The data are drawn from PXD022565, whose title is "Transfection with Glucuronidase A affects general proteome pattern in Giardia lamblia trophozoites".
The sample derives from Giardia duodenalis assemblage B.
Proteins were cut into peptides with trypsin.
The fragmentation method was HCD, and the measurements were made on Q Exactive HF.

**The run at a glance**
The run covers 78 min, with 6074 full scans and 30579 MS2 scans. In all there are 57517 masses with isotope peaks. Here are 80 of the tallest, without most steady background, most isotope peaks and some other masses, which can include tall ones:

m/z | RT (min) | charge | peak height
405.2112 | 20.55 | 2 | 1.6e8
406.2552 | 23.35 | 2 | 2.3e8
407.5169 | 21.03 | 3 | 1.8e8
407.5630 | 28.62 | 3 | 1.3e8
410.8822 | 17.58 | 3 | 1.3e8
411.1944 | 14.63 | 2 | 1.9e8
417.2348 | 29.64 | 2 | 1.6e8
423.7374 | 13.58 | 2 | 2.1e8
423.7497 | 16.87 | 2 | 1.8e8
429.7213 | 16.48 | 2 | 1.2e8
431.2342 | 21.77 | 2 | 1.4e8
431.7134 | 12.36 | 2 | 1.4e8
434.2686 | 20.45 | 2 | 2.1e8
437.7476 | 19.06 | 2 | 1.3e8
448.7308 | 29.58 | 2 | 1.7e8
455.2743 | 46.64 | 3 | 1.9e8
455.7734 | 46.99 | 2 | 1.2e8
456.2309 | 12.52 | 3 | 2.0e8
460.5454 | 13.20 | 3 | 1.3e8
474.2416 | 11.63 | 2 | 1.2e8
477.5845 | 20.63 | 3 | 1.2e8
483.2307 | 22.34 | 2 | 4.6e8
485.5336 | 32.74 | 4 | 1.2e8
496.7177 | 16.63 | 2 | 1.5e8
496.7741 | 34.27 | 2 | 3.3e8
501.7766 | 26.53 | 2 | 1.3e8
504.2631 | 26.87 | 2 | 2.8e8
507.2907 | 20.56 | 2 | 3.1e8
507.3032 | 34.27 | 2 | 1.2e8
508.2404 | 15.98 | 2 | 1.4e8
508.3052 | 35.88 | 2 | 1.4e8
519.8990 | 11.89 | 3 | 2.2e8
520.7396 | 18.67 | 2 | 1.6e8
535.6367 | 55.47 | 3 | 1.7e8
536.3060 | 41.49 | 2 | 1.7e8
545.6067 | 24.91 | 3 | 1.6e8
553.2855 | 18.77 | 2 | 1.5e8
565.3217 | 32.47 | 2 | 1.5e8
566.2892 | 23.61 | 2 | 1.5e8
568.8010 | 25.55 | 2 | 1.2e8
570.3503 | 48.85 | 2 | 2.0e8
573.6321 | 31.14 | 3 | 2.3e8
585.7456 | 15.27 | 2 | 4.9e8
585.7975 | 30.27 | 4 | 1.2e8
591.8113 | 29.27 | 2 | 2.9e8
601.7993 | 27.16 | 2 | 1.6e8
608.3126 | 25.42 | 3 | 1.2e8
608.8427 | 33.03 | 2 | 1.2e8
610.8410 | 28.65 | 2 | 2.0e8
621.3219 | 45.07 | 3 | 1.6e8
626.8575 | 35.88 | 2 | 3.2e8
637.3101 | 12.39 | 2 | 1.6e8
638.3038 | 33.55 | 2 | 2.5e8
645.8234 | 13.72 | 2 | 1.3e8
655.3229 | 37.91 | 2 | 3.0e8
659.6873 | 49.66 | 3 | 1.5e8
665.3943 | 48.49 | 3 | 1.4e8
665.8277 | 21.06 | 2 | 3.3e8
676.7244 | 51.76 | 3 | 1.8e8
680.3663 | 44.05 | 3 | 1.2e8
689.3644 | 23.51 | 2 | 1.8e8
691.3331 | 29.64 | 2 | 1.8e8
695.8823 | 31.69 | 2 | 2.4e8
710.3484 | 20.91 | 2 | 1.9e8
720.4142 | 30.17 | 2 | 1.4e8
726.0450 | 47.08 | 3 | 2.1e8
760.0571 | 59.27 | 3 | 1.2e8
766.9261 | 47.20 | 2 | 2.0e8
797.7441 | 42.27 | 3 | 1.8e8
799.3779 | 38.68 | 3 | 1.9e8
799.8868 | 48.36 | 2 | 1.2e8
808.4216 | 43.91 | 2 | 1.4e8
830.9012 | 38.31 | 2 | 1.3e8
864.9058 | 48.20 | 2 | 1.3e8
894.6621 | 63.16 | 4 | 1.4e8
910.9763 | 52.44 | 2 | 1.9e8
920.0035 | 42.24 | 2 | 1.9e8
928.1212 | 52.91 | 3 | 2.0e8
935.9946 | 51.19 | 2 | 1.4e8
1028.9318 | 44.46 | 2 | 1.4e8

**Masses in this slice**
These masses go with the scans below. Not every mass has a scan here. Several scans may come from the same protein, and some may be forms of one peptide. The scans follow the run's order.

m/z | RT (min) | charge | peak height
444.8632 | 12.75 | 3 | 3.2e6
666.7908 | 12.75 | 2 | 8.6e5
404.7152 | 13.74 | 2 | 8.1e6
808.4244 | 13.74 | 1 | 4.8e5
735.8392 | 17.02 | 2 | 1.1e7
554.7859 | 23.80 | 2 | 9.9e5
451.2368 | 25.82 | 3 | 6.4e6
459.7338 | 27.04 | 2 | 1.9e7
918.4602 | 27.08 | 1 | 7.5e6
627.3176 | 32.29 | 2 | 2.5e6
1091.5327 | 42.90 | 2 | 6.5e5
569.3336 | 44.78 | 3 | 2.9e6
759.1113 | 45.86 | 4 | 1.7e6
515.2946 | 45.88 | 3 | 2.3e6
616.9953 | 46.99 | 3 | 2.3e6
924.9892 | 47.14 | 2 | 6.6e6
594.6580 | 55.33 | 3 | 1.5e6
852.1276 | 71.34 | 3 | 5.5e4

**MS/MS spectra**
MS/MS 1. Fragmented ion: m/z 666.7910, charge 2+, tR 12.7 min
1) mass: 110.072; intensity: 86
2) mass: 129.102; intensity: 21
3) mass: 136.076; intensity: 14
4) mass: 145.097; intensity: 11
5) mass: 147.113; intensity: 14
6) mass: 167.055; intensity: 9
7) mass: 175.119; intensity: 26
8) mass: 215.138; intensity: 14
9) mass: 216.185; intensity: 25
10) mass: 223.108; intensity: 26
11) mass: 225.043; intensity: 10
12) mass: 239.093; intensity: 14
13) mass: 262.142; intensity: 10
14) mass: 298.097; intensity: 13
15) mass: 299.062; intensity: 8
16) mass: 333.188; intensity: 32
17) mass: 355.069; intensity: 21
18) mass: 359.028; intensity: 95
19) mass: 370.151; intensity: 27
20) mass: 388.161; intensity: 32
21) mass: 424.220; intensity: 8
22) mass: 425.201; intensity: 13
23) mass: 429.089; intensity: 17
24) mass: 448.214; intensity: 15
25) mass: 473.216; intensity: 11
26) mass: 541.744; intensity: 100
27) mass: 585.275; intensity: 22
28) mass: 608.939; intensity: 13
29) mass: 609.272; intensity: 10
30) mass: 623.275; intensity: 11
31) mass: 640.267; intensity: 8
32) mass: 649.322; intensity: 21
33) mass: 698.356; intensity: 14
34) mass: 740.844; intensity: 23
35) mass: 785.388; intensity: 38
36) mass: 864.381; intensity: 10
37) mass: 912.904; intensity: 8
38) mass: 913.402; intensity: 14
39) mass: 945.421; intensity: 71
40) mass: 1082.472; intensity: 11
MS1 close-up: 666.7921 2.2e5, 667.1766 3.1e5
Annotation: 175.119 (y1), 333.188 (y3), 448.214 (y4), 585.275 (y5), 698.356 (y6), 785.388 (y7), 945.421 (y8), 473.216 (y8++), 1082.472 (y9), 541.744 (y9++), 623.275 (y10++), 388.161 (b3), 370.151 (b3-H2O), 223.108 (a2), 298.097 (internal HC(+57.02)), 110.072 (imm H), 136.076 (imm Y)
Hits:
- SYHC(+57.02)SLHDASR - 0.99

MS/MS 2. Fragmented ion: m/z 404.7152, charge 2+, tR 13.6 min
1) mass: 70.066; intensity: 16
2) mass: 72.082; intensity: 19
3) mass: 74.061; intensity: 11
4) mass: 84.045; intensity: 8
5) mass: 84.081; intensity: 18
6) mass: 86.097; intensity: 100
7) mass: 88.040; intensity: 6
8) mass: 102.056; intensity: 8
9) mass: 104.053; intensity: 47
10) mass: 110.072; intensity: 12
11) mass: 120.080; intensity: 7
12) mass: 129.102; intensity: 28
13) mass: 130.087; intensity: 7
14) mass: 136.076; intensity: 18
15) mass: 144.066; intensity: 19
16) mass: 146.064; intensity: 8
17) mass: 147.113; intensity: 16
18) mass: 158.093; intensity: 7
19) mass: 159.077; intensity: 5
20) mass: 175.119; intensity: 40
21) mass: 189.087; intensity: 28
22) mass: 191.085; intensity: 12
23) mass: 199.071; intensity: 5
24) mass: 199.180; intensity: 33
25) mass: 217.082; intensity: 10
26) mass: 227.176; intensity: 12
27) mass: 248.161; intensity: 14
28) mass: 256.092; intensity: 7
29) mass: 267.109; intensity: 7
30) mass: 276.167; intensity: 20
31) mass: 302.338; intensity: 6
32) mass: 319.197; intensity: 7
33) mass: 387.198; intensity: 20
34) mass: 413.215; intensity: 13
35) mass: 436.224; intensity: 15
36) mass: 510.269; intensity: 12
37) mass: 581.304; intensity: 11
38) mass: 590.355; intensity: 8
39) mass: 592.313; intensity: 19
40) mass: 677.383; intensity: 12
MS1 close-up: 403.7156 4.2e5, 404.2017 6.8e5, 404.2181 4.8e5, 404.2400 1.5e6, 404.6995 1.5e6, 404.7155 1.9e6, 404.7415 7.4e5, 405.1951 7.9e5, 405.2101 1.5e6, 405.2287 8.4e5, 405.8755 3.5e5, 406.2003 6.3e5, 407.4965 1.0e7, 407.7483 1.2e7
Annotation: 147.113 (y1), 248.161 (y2), 319.197 (y3), 590.355 (y6), 677.383 (y7), 129.102 (y1-H2O), 130.087 (y1-NH3), 191.085 (a2), 72.082 (imm V), 74.061 (imm T), 84.081 (imm K-NH3), 104.053 (imm M)
Hits:
- MSATVATK - 0.99

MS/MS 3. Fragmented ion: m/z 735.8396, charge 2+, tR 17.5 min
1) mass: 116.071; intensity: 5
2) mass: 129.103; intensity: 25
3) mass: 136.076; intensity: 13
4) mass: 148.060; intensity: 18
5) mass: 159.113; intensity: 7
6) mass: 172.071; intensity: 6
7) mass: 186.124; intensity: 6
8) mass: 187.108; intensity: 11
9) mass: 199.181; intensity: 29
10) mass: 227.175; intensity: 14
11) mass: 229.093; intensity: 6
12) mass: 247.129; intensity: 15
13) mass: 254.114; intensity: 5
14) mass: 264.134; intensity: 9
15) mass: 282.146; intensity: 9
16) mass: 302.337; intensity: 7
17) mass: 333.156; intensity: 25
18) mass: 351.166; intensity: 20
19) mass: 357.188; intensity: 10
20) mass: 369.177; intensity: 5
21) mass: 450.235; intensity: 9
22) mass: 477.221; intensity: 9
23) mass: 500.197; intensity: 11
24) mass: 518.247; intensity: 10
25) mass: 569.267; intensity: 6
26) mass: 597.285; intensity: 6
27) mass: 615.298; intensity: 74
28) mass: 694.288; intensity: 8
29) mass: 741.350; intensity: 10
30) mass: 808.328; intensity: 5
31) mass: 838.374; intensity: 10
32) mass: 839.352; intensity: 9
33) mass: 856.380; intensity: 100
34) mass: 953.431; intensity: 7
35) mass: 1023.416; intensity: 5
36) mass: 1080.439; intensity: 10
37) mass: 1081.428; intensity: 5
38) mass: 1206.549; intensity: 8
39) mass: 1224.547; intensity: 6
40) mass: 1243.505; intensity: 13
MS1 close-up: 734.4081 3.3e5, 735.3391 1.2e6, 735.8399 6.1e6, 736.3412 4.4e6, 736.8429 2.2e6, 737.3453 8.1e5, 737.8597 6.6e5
Annotation: 148.060 (y1), 247.129 (y2), 518.247 (y5), 615.298 (y6), 172.071 (b2), 229.093 (b3), 357.188 (b4), 569.267 (b6), 741.350 (b8), 856.380 (b9), 953.431 (b10), 477.221 (b10++), 1224.547 (b13), 597.285 (y6-H2O), 838.374 (b9-H2O), 839.352 (b9-NH3), 159.113 (internal SV-CO), 186.124 (internal GK), 187.108 (internal SV), 264.134 (internal PPS-H2O), 282.146 (internal PPS), 369.177 (internal PPSS), 500.197 (internal PDATD)
Hits:
- NGGKPDATDPPSSVE - 0.99

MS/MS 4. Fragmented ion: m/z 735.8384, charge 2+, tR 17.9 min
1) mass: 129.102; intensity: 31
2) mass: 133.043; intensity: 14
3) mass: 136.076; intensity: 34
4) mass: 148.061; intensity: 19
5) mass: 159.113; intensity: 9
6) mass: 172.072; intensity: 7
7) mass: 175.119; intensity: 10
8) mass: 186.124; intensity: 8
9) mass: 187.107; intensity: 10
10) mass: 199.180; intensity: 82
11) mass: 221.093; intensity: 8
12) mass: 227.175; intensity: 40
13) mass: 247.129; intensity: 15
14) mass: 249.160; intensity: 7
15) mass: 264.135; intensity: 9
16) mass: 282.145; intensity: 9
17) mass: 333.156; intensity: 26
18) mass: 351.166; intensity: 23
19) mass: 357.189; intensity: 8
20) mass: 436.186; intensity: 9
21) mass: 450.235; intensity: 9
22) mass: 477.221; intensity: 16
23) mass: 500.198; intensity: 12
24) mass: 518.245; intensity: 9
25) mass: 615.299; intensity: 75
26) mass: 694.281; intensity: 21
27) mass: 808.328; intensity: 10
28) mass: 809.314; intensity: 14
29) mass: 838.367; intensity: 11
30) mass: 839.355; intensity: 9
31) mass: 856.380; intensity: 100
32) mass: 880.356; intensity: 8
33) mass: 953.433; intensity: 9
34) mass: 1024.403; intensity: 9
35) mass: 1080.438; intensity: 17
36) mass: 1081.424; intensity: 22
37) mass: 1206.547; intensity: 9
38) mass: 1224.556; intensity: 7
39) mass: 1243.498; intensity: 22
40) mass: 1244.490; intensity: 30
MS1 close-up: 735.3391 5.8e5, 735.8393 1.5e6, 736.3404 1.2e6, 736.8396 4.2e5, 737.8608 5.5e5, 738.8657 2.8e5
The same precursor as scan 3 and at about the same time. Shared peaks include that scan's b9, b10, b10++, b13, y1, y2, y5 and y6.
Annotation: 148.061 (y1), 247.129 (y2), 518.245 (y5), 615.299 (y6), 172.072 (b2), 357.189 (b4), 856.380 (b9), 953.433 (b10), 477.221 (b10++), 1224.556 (b13), 838.367 (b9-H2O), 839.355 (b9-NH3), 1206.547 (b13-H2O), 264.135 (internal PPS-H2O), 282.145 (internal PPS), 500.198 (internal PDATD)
Hits:
- NGGKPDATDPPSSVE - 0.90

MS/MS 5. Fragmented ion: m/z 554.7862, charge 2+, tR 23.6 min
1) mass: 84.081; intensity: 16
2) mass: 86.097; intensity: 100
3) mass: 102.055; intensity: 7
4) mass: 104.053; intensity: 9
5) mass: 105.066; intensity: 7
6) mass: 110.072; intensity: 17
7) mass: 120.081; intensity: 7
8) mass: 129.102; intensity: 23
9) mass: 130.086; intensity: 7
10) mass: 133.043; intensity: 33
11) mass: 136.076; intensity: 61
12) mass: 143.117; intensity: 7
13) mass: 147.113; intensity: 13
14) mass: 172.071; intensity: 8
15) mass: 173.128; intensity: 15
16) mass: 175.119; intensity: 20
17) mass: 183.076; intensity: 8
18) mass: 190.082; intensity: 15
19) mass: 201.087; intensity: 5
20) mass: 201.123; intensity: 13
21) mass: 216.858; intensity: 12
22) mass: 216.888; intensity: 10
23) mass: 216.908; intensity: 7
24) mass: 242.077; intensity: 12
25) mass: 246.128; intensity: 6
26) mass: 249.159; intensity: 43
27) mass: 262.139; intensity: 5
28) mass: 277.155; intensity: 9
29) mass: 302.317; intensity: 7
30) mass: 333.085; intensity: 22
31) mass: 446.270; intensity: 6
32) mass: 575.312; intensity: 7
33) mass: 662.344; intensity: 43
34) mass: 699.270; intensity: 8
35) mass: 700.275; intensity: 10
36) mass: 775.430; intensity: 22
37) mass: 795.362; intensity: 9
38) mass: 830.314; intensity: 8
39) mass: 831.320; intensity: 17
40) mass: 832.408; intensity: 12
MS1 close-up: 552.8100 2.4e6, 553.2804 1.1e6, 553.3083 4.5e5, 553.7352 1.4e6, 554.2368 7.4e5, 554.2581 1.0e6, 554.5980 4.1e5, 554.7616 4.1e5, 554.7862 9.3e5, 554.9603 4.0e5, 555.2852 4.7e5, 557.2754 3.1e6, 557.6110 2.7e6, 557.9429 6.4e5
Annotation: 147.113 (y1), 795.362 (y7), 201.123 (b2), 129.102 (y1-H2O), 130.086 (y1-NH3), 173.128 (a2), 84.081 (imm K-NH3), 86.097 (imm L/I), 133.043 (imm C(cam))
Hits:
- LSLSSTNVC(+57.02)K - 0.90
Likely co-fragmented peptide: DGC(+57.02)LSESALR [z=2] - 175.119 (y1), 333.085 (b3), 446.270 (y4), 575.312 (y5), 662.344 (y6), 775.430 (y7)

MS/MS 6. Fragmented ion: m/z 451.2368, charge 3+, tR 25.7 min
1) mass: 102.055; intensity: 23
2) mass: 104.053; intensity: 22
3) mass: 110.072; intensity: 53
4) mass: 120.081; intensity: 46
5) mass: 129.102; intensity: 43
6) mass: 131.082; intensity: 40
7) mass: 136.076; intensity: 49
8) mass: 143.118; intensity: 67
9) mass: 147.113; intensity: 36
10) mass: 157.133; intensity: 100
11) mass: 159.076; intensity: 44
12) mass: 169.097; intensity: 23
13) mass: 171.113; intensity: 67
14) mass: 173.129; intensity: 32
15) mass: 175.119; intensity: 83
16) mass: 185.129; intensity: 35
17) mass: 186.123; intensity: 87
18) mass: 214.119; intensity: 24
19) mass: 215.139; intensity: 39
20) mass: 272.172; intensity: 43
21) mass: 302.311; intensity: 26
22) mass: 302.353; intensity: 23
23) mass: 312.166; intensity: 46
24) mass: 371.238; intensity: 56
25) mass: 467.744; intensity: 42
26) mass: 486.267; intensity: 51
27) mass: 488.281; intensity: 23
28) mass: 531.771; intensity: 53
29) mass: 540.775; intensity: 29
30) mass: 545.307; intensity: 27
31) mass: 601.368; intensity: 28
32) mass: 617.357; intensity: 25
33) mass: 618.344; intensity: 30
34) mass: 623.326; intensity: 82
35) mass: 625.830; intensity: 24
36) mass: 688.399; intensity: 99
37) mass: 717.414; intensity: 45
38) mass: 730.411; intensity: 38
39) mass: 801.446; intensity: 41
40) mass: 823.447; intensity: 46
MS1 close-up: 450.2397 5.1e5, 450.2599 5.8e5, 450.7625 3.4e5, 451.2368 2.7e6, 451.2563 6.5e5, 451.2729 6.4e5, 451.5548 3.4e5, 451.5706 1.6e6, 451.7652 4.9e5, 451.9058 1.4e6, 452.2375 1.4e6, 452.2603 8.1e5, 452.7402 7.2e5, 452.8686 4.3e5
Annotation: 175.119 (y1), 272.172 (y2), 371.238 (y3), 186.123 (y3++), 486.267 (y4), 623.326 (y5), 312.166 (y5++), 823.447 (y7), 625.830 (y11++), 159.076 (b2), 540.775 (b10++), 467.744 (y8-NH3++), 531.771 (b10-H2O++), 131.082 (a2), 143.118 (internal GL-CO), 171.113 (internal GL), 102.055 (imm E), 110.072 (imm H)
Hits:
- TGLEQSIHDVPR - 0.99

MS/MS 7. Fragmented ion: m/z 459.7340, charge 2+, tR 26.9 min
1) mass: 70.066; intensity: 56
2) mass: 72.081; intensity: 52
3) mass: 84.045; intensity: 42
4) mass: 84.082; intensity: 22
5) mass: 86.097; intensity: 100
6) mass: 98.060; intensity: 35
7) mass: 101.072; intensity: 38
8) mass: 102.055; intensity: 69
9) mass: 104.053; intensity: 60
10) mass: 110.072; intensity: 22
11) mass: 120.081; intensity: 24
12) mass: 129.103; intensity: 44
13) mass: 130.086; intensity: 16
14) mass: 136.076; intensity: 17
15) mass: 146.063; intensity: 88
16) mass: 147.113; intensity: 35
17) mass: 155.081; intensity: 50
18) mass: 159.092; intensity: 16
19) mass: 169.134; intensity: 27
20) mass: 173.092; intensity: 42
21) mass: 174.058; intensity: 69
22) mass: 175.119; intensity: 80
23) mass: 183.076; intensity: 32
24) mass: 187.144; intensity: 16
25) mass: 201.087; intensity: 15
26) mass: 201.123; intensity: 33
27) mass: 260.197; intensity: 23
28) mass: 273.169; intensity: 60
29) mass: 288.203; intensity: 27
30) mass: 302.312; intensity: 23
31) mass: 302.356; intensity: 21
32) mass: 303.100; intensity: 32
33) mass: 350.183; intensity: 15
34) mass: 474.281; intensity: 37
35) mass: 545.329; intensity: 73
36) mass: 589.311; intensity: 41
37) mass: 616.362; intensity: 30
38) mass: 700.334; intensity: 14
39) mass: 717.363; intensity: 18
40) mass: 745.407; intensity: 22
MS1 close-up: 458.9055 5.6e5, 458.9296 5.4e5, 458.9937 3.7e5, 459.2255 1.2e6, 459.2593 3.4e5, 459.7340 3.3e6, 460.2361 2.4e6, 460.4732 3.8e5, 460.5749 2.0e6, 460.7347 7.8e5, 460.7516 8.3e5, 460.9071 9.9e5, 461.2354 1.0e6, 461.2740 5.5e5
Annotation: 147.113 (y1), 260.197 (y2), 545.329 (y5), 273.169 (y5++), 616.362 (y6), 745.407 (y7), 174.058 (b1), 303.100 (b2), 129.103 (y1-H2O), 130.086 (y1-NH3), 146.063 (a1), 173.092 (internal EA-CO), 183.076 (internal EA-H2O), 201.087 (internal EA), 70.066 (imm P), 84.045 (imm E-H2O), 84.082 (imm K-NH3), 86.097 (imm L/I), 102.055 (imm E), 104.053 (imm M)
Hits:
- (+42.01)-MEAPSTIK - 0.99

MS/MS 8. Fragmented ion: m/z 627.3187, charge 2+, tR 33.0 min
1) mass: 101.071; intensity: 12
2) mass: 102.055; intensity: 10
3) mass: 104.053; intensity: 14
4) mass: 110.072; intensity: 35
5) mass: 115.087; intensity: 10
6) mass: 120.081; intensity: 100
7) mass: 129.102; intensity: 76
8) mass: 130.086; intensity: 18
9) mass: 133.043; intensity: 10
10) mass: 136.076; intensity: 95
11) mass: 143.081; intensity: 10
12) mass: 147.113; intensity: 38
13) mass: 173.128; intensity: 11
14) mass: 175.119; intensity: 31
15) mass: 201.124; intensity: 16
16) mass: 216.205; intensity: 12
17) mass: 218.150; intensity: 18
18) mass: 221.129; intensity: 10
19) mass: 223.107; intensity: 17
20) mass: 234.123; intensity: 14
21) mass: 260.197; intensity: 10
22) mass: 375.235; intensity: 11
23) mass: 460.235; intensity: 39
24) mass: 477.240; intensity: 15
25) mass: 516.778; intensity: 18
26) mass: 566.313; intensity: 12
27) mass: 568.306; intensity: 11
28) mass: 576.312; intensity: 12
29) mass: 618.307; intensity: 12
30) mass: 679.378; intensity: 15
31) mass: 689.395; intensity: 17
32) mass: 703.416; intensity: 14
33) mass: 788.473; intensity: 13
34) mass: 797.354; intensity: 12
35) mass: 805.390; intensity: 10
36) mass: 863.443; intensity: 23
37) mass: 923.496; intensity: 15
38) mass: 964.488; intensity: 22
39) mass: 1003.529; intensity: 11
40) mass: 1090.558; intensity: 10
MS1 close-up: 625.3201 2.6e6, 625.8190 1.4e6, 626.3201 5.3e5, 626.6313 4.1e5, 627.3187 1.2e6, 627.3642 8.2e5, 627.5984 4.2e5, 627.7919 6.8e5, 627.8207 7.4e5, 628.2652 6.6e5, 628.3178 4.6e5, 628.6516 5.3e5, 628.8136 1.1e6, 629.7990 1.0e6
Annotation: 175.119 (y1), 375.235 (y3), 703.416 (y6), 863.443 (y7), 964.488 (y8), 143.081 (b2), 115.087 (a2), 618.307 (p-H2O++), 120.081 (imm F), 133.043 (imm C(cam))
Hits:
- AAFTC(+57.02)TNISLR - 0.95

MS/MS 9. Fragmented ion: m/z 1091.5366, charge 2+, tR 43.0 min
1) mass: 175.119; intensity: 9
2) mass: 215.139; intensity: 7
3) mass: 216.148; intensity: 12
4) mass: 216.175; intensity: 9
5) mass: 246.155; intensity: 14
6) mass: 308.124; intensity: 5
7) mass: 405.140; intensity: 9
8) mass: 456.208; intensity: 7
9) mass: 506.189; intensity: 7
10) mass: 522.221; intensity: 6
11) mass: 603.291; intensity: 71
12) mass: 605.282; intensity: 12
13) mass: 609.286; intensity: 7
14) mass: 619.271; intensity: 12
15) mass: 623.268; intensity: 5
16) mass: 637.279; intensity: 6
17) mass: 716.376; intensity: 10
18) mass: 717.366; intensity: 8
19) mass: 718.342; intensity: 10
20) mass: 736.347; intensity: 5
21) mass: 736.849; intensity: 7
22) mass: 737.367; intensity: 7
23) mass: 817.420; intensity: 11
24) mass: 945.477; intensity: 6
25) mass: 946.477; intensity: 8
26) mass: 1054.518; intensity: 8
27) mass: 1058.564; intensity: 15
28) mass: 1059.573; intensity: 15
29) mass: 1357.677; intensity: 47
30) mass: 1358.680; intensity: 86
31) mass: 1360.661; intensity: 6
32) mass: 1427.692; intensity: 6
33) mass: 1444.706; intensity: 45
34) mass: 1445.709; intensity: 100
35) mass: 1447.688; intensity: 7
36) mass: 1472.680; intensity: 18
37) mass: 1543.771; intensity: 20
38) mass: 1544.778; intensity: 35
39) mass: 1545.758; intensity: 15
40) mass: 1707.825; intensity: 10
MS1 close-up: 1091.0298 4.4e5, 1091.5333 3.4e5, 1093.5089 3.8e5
Annotation: 175.119 (y1), 246.155 (y2), 603.291 (y5), 716.376 (y6), 817.420 (y7), 945.477 (y8), 1058.564 (y9), 1357.677 (y12), 1444.706 (y13), 1543.771 (y14), 215.139 (b2), 637.279 (b6), 736.347 (b7), 1427.692 (y13-NH3), 456.208 (b5-H2O), 619.271 (b6-H2O), 718.342 (b7-H2O), 609.286 (a6), 308.124 (internal GSY), 946.477 (y8 isotope), 1059.573 (y9 isotope), 1358.680 (y12 isotope), 1445.709 (y13 isotope), 1544.778 (y14 isotope)
Hits:
- LTDGSYVSPSDLQTLPMEAR at M+2 - 0.99

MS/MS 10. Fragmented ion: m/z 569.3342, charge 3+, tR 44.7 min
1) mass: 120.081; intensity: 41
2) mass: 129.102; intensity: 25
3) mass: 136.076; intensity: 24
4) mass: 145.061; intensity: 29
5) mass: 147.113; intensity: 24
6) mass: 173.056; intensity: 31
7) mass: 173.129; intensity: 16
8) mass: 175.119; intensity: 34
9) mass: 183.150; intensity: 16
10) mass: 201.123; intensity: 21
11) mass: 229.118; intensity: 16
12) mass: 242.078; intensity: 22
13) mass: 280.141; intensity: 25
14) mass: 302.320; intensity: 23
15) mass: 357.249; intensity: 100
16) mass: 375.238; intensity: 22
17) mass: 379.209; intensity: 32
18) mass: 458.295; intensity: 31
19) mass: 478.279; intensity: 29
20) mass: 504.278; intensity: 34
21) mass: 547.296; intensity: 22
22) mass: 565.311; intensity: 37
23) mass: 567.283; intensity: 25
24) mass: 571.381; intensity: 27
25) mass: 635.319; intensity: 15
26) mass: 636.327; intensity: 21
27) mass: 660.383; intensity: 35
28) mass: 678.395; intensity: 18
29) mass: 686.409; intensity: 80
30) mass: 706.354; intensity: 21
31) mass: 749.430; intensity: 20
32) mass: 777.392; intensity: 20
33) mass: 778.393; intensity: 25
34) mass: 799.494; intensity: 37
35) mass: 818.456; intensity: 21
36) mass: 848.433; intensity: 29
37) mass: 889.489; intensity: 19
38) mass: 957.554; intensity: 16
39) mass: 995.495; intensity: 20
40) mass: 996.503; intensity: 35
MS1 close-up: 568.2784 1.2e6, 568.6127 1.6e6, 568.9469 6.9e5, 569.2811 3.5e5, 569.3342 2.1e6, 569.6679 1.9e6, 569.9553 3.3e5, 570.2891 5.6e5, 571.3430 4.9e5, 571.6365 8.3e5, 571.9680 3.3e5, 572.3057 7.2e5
Annotation: 147.113 (y1), 357.249 (y3), 458.295 (y4), 571.381 (y5), 686.409 (y6), 799.494 (y7), 957.554 (y9), 280.141 (b3), 379.209 (b4), 478.279 (b5), 565.311 (b6), 678.395 (b7), 749.430 (b8), 129.102 (y1-H2O), 547.296 (b6-H2O), 660.383 (b7-H2O), 818.456 (b9-H2O), 889.489 (b10-H2O), 173.129 (internal SI-CO), 201.123 (internal SI), 229.118 (internal ID)
Hits:
- AAHVVSIASAIDITPLK - 0.99
Likely co-fragmented peptide: DGSTPLHFAAAMESLR [z=3] - 173.056 (b2), 175.119 (y1), 375.238 (y3), 504.278 (y4), 635.319 (y5), 706.354 (y6), 777.392 (y7), 848.433 (y8), 995.495 (y9)

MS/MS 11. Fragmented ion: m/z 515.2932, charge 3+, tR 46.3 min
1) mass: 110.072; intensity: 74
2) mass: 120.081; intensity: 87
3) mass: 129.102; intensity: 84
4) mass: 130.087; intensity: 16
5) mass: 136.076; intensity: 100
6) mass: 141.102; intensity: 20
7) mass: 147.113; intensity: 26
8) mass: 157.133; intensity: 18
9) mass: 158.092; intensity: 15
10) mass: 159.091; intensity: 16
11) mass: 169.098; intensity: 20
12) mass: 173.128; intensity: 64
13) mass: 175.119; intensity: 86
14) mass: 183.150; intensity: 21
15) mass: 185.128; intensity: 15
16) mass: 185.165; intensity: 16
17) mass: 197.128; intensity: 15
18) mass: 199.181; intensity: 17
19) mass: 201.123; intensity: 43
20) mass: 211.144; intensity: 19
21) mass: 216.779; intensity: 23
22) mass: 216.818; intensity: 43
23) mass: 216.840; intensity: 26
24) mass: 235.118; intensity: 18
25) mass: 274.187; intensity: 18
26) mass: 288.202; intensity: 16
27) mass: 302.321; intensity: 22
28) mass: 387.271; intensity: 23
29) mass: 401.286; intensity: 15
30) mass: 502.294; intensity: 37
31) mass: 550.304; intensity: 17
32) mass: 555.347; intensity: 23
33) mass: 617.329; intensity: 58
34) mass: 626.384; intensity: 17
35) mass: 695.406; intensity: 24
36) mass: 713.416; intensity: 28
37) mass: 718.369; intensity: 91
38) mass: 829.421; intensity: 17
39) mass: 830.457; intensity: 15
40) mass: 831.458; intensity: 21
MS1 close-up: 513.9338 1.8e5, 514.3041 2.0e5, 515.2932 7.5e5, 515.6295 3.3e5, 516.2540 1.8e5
Annotation: 175.119 (y1), 274.187 (y2), 387.271 (y3), 502.294 (y4), 617.329 (y5), 718.369 (y6), 831.458 (y7), 555.347 (b5), 626.384 (b6), 713.416 (b7), 158.092 (y1-NH3), 695.406 (b7-H2O)
Hits:
- KEALLASLTDDIVR - 0.99

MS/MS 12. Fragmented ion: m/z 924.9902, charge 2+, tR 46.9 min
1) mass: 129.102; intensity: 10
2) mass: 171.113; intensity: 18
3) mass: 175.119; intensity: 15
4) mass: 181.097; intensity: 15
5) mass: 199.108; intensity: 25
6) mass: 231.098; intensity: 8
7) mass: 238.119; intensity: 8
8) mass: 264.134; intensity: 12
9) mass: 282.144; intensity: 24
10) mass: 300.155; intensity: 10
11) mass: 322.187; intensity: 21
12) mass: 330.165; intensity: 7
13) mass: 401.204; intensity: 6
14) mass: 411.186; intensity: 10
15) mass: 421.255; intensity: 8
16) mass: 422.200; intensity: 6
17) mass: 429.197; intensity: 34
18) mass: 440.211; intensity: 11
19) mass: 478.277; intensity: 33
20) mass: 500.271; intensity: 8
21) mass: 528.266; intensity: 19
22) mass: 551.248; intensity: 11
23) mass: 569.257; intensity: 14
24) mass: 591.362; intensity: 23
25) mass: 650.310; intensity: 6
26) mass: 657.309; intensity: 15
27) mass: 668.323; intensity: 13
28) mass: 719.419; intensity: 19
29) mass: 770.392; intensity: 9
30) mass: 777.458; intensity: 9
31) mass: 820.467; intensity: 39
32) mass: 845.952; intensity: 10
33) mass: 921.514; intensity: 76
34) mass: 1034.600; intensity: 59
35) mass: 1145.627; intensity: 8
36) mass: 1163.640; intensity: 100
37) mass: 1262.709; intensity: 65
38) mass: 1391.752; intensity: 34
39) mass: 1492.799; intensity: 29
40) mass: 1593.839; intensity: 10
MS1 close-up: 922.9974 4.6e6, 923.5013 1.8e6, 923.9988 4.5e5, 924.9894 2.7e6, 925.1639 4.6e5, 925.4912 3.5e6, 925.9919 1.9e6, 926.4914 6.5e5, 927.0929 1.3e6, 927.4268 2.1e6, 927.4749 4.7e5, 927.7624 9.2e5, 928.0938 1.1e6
Annotation: 175.119 (y1), 322.187 (y2), 421.255 (y3), 478.277 (y4), 591.362 (y5), 719.419 (y6), 820.467 (y7), 921.514 (y8), 1034.600 (y9), 1163.640 (y10), 1262.709 (y11), 1391.752 (y12), 1492.799 (y13), 1593.839 (y14), 845.952 (y15++), 1145.627 (y10-H2O), 238.119 (b3-H2O), 440.211 (b5-H2O), 569.257 (b6-H2O), 668.323 (b7-H2O), 171.113 (internal LG), 181.097 (internal TP-H2O), 199.108 (internal TP), 231.098 (internal TE), 282.144 (internal TPT-H2O), 300.155 (internal TPT), 330.165 (internal TEV), 401.204 (internal TPTT), 429.197 (internal PTTE), 528.266 (internal PTTEV), 657.309 (internal PTTEVE)
Hits:
- GTPTTEVELTTQLGVFR - 0.99

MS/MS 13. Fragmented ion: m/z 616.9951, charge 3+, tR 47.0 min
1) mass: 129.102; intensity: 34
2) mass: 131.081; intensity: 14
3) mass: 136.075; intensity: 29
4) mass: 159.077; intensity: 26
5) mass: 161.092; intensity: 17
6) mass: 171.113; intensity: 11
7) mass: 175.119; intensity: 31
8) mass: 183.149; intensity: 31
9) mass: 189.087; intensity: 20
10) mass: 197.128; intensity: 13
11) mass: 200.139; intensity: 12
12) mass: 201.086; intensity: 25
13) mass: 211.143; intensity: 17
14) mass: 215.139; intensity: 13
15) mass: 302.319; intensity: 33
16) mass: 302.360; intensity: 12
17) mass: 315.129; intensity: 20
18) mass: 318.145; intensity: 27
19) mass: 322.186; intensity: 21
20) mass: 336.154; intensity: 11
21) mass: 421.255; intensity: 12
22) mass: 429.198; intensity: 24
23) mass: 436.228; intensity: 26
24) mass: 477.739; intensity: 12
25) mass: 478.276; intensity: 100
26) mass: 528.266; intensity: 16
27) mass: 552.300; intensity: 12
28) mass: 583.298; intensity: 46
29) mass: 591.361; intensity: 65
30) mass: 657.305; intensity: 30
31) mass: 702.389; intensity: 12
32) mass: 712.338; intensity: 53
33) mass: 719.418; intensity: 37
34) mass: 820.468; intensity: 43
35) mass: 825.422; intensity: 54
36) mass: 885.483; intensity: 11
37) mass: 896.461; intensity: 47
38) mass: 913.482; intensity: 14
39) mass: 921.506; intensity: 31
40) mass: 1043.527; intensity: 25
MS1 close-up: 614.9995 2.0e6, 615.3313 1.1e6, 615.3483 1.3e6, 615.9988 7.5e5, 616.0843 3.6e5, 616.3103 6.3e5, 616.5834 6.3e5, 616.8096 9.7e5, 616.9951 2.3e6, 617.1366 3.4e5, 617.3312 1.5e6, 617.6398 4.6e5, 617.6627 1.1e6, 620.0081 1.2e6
Same neutral mass as scan 12, in a different charge state and at about the same time. The peaks in common include that scan's y1, y2, y3, y4, y5, y6, y7 and y8.
Annotation: 175.119 (y1), 322.186 (y2), 421.255 (y3), 478.276 (y4), 591.361 (y5), 719.418 (y6), 820.468 (y7), 921.506 (y8), 159.077 (b2), 702.389 (y6-NH3), 131.081 (a2), 171.113 (internal LG), 197.128 (internal LT-H2O), 215.139 (internal LT), 429.198 (internal PTTE), 528.266 (internal PTTEV), 657.305 (internal PTTEVE)
Hits:
- GTPTTEVELTTQLGVFR - 0.99

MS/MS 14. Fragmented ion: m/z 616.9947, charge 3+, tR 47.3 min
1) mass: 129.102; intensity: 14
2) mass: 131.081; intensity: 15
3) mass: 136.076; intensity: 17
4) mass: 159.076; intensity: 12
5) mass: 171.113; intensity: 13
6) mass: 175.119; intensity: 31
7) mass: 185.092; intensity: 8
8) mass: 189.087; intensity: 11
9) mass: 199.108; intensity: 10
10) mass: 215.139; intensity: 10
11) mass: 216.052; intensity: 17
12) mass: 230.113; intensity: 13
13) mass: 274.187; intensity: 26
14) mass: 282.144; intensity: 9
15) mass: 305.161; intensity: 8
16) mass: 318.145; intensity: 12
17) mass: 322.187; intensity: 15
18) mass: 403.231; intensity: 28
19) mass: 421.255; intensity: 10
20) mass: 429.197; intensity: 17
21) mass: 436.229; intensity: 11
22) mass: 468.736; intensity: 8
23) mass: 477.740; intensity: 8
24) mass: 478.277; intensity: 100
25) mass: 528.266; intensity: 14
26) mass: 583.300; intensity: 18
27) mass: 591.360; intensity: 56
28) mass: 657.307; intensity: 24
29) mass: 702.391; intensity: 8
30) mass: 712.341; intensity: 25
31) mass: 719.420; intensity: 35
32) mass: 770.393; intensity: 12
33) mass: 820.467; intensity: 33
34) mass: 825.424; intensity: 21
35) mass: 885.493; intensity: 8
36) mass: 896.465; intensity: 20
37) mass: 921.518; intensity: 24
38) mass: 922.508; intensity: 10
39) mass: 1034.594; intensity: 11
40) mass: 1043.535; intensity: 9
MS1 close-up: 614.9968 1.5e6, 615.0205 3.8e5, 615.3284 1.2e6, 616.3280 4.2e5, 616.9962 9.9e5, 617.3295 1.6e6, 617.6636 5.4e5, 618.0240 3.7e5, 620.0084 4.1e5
Same precursor as scan 13 and at about the same time. The peaks in common include scan 13's y1, y2, y3, y4, y5, y6, y7 and y8.
Annotation: 175.119 (y1), 322.187 (y2), 421.255 (y3), 478.277 (y4), 591.360 (y5), 719.420 (y6), 820.467 (y7), 921.518 (y8), 1034.594 (y9), 159.076 (b2), 305.161 (y2-NH3), 702.391 (y6-NH3), 131.081 (a2), 171.113 (internal LG), 199.108 (internal TP), 215.139 (internal LT), 230.113 (internal TQ), 429.197 (internal PTTE), 528.266 (internal PTTEV), 657.307 (internal PTTEVE)
Hits:
- GTPTTEVELTTQLGVFR - 0.99

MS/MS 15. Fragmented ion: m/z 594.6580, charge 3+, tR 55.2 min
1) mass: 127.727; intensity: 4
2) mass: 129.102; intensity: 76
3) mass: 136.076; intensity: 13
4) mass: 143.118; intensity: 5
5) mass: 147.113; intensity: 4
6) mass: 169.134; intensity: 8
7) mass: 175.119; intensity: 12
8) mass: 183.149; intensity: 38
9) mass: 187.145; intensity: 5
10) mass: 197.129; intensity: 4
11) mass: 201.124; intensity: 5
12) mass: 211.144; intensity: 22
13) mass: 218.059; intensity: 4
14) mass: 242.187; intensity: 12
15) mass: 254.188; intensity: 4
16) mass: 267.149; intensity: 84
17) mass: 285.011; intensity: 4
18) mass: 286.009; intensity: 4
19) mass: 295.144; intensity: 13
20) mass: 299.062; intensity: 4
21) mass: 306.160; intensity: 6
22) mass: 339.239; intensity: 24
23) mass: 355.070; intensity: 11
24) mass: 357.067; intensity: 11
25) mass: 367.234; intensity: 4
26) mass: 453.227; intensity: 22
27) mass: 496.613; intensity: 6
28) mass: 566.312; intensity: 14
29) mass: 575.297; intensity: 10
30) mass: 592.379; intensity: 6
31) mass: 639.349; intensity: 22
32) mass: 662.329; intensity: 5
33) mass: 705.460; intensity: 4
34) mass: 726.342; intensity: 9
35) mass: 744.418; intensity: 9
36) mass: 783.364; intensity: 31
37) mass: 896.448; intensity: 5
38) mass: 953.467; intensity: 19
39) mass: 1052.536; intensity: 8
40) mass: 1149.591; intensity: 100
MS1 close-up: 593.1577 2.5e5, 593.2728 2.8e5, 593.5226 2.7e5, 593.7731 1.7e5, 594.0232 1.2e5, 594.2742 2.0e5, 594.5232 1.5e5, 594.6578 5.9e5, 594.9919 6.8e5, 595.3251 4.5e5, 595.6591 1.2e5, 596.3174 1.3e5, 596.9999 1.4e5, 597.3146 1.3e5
Annotation: 175.119 (y1), 306.160 (y2), 453.227 (y3), 566.312 (y4), 726.342 (y5), 783.364 (y6), 896.448 (y7), 953.467 (y8), 1052.536 (y9), 1149.591 (y10), 575.297 (y10++), 639.349 (y11++), 744.418 (y13++), 496.613 (y13+++), 295.144 (b2), 267.149 (a2), 169.134 (internal PV-CO), 183.149 (internal PL-CO), 197.129 (internal PV), 211.144 (internal PL), 218.059 (internal GC(+57.02)), 242.187 (internal LK), 339.239 (internal PLK), 367.234 (internal PVGL), 592.379 (internal PLKPVG)
Hits:
- FFPLKPVGLGC(+57.02)IFMR - 0.99

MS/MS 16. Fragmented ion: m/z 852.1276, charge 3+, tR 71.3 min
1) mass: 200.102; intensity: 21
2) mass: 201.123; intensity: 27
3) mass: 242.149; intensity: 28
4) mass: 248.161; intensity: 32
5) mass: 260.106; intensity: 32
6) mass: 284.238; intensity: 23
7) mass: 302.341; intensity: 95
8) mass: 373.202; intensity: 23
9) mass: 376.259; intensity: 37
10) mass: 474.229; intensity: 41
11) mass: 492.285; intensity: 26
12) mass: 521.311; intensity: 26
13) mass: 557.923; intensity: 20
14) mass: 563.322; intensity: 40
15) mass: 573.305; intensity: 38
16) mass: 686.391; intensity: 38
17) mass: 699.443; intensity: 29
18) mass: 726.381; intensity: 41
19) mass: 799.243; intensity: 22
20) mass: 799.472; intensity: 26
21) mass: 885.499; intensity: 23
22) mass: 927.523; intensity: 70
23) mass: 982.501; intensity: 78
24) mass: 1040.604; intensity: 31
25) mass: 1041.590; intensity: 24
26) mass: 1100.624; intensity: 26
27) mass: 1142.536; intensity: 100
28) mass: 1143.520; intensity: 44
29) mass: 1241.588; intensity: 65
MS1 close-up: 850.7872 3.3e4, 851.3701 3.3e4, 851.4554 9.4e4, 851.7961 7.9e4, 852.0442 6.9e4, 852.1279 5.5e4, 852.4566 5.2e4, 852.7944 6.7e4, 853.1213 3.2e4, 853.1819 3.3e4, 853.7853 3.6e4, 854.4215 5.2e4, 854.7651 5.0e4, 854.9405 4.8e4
Annotation: 248.161 (y2), 492.285 (y4), 563.322 (y5), 726.381 (y6), 982.501 (y9), 1142.536 (y10), 1241.588 (y11), 242.149 (a3), 573.305 (internal PYVNV), 686.391 (internal PYVNVL)
Hits:
- TAPYVNVLLQIVVC(+57.02)GAQYAMLTK at M+2 - 0.90

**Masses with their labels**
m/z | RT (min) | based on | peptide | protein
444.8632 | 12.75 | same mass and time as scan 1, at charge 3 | SYHC(+57.02)SLHDASR | -
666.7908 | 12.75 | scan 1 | SYHC(+57.02)SLHDASR | -
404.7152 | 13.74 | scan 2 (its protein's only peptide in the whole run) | MSATVATK | SNF7 family protein (A0A132NTV8) (rests on one peptide)
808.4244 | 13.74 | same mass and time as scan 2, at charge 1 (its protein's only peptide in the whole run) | MSATVATK | SNF7 family protein (A0A132NTV8) (rests on one peptide)
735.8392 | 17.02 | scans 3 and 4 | NGGKPDATDPPSSVE | -
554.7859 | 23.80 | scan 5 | LSLSSTNVC(+57.02)K | 19S/PA700 proteasome regulatory particle subunitRpn1pS1/26S proteasome non-ATPase regulatory subunit 2 (A0A132NTP8)
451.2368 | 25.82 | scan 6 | TGLEQSIHDVPR | -
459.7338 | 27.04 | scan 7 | (+42.01)-MEAPSTIK | phosphopyruvate hydratase (A0A132P053)
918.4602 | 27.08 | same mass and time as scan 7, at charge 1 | (+42.01)-MEAPSTIK | phosphopyruvate hydratase (A0A132P053)
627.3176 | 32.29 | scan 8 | AAFTC(+57.02)TNISLR | -
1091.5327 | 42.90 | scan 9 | LTDGSYVSPSDLQTLPMEAR at M+2 | -
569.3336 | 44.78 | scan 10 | AAHVVSIASAIDITPLK | -
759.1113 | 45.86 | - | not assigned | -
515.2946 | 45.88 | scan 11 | KEALLASLTDDIVR | -
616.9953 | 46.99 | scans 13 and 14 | GTPTTEVELTTQLGVFR | phosphopyruvate hydratase (A0A132P053)
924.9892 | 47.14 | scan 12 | GTPTTEVELTTQLGVFR | phosphopyruvate hydratase (A0A132P053)
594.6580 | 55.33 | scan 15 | FFPLKPVGLGC(+57.02)IFMR | 19S/PA700 proteasome regulatory particle subunitRpn1pS1/26S proteasome non-ATPase regulatory subunit 2 (A0A132NTP8)
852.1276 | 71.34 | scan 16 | TAPYVNVLLQIVVC(+57.02)GAQYAMLTK at M+2 | -

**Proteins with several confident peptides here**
- Scans 5 and 15: 2 peptides of 19S/PA700 proteasome regulatory particle subunitRpn1pS1/26S proteasome non-ATPase regulatory subunit 2 (QR46_2562, A0A132NTP8). These scans cover residues 716-725 and 774-788 of its 1243 residues.
- Scans 7, 12, 13 and 14: 2 peptides of phosphopyruvate hydratase (QR46_0277, A0A132P053). These scans cover residues 1-8 and 20-36 of its 445 residues.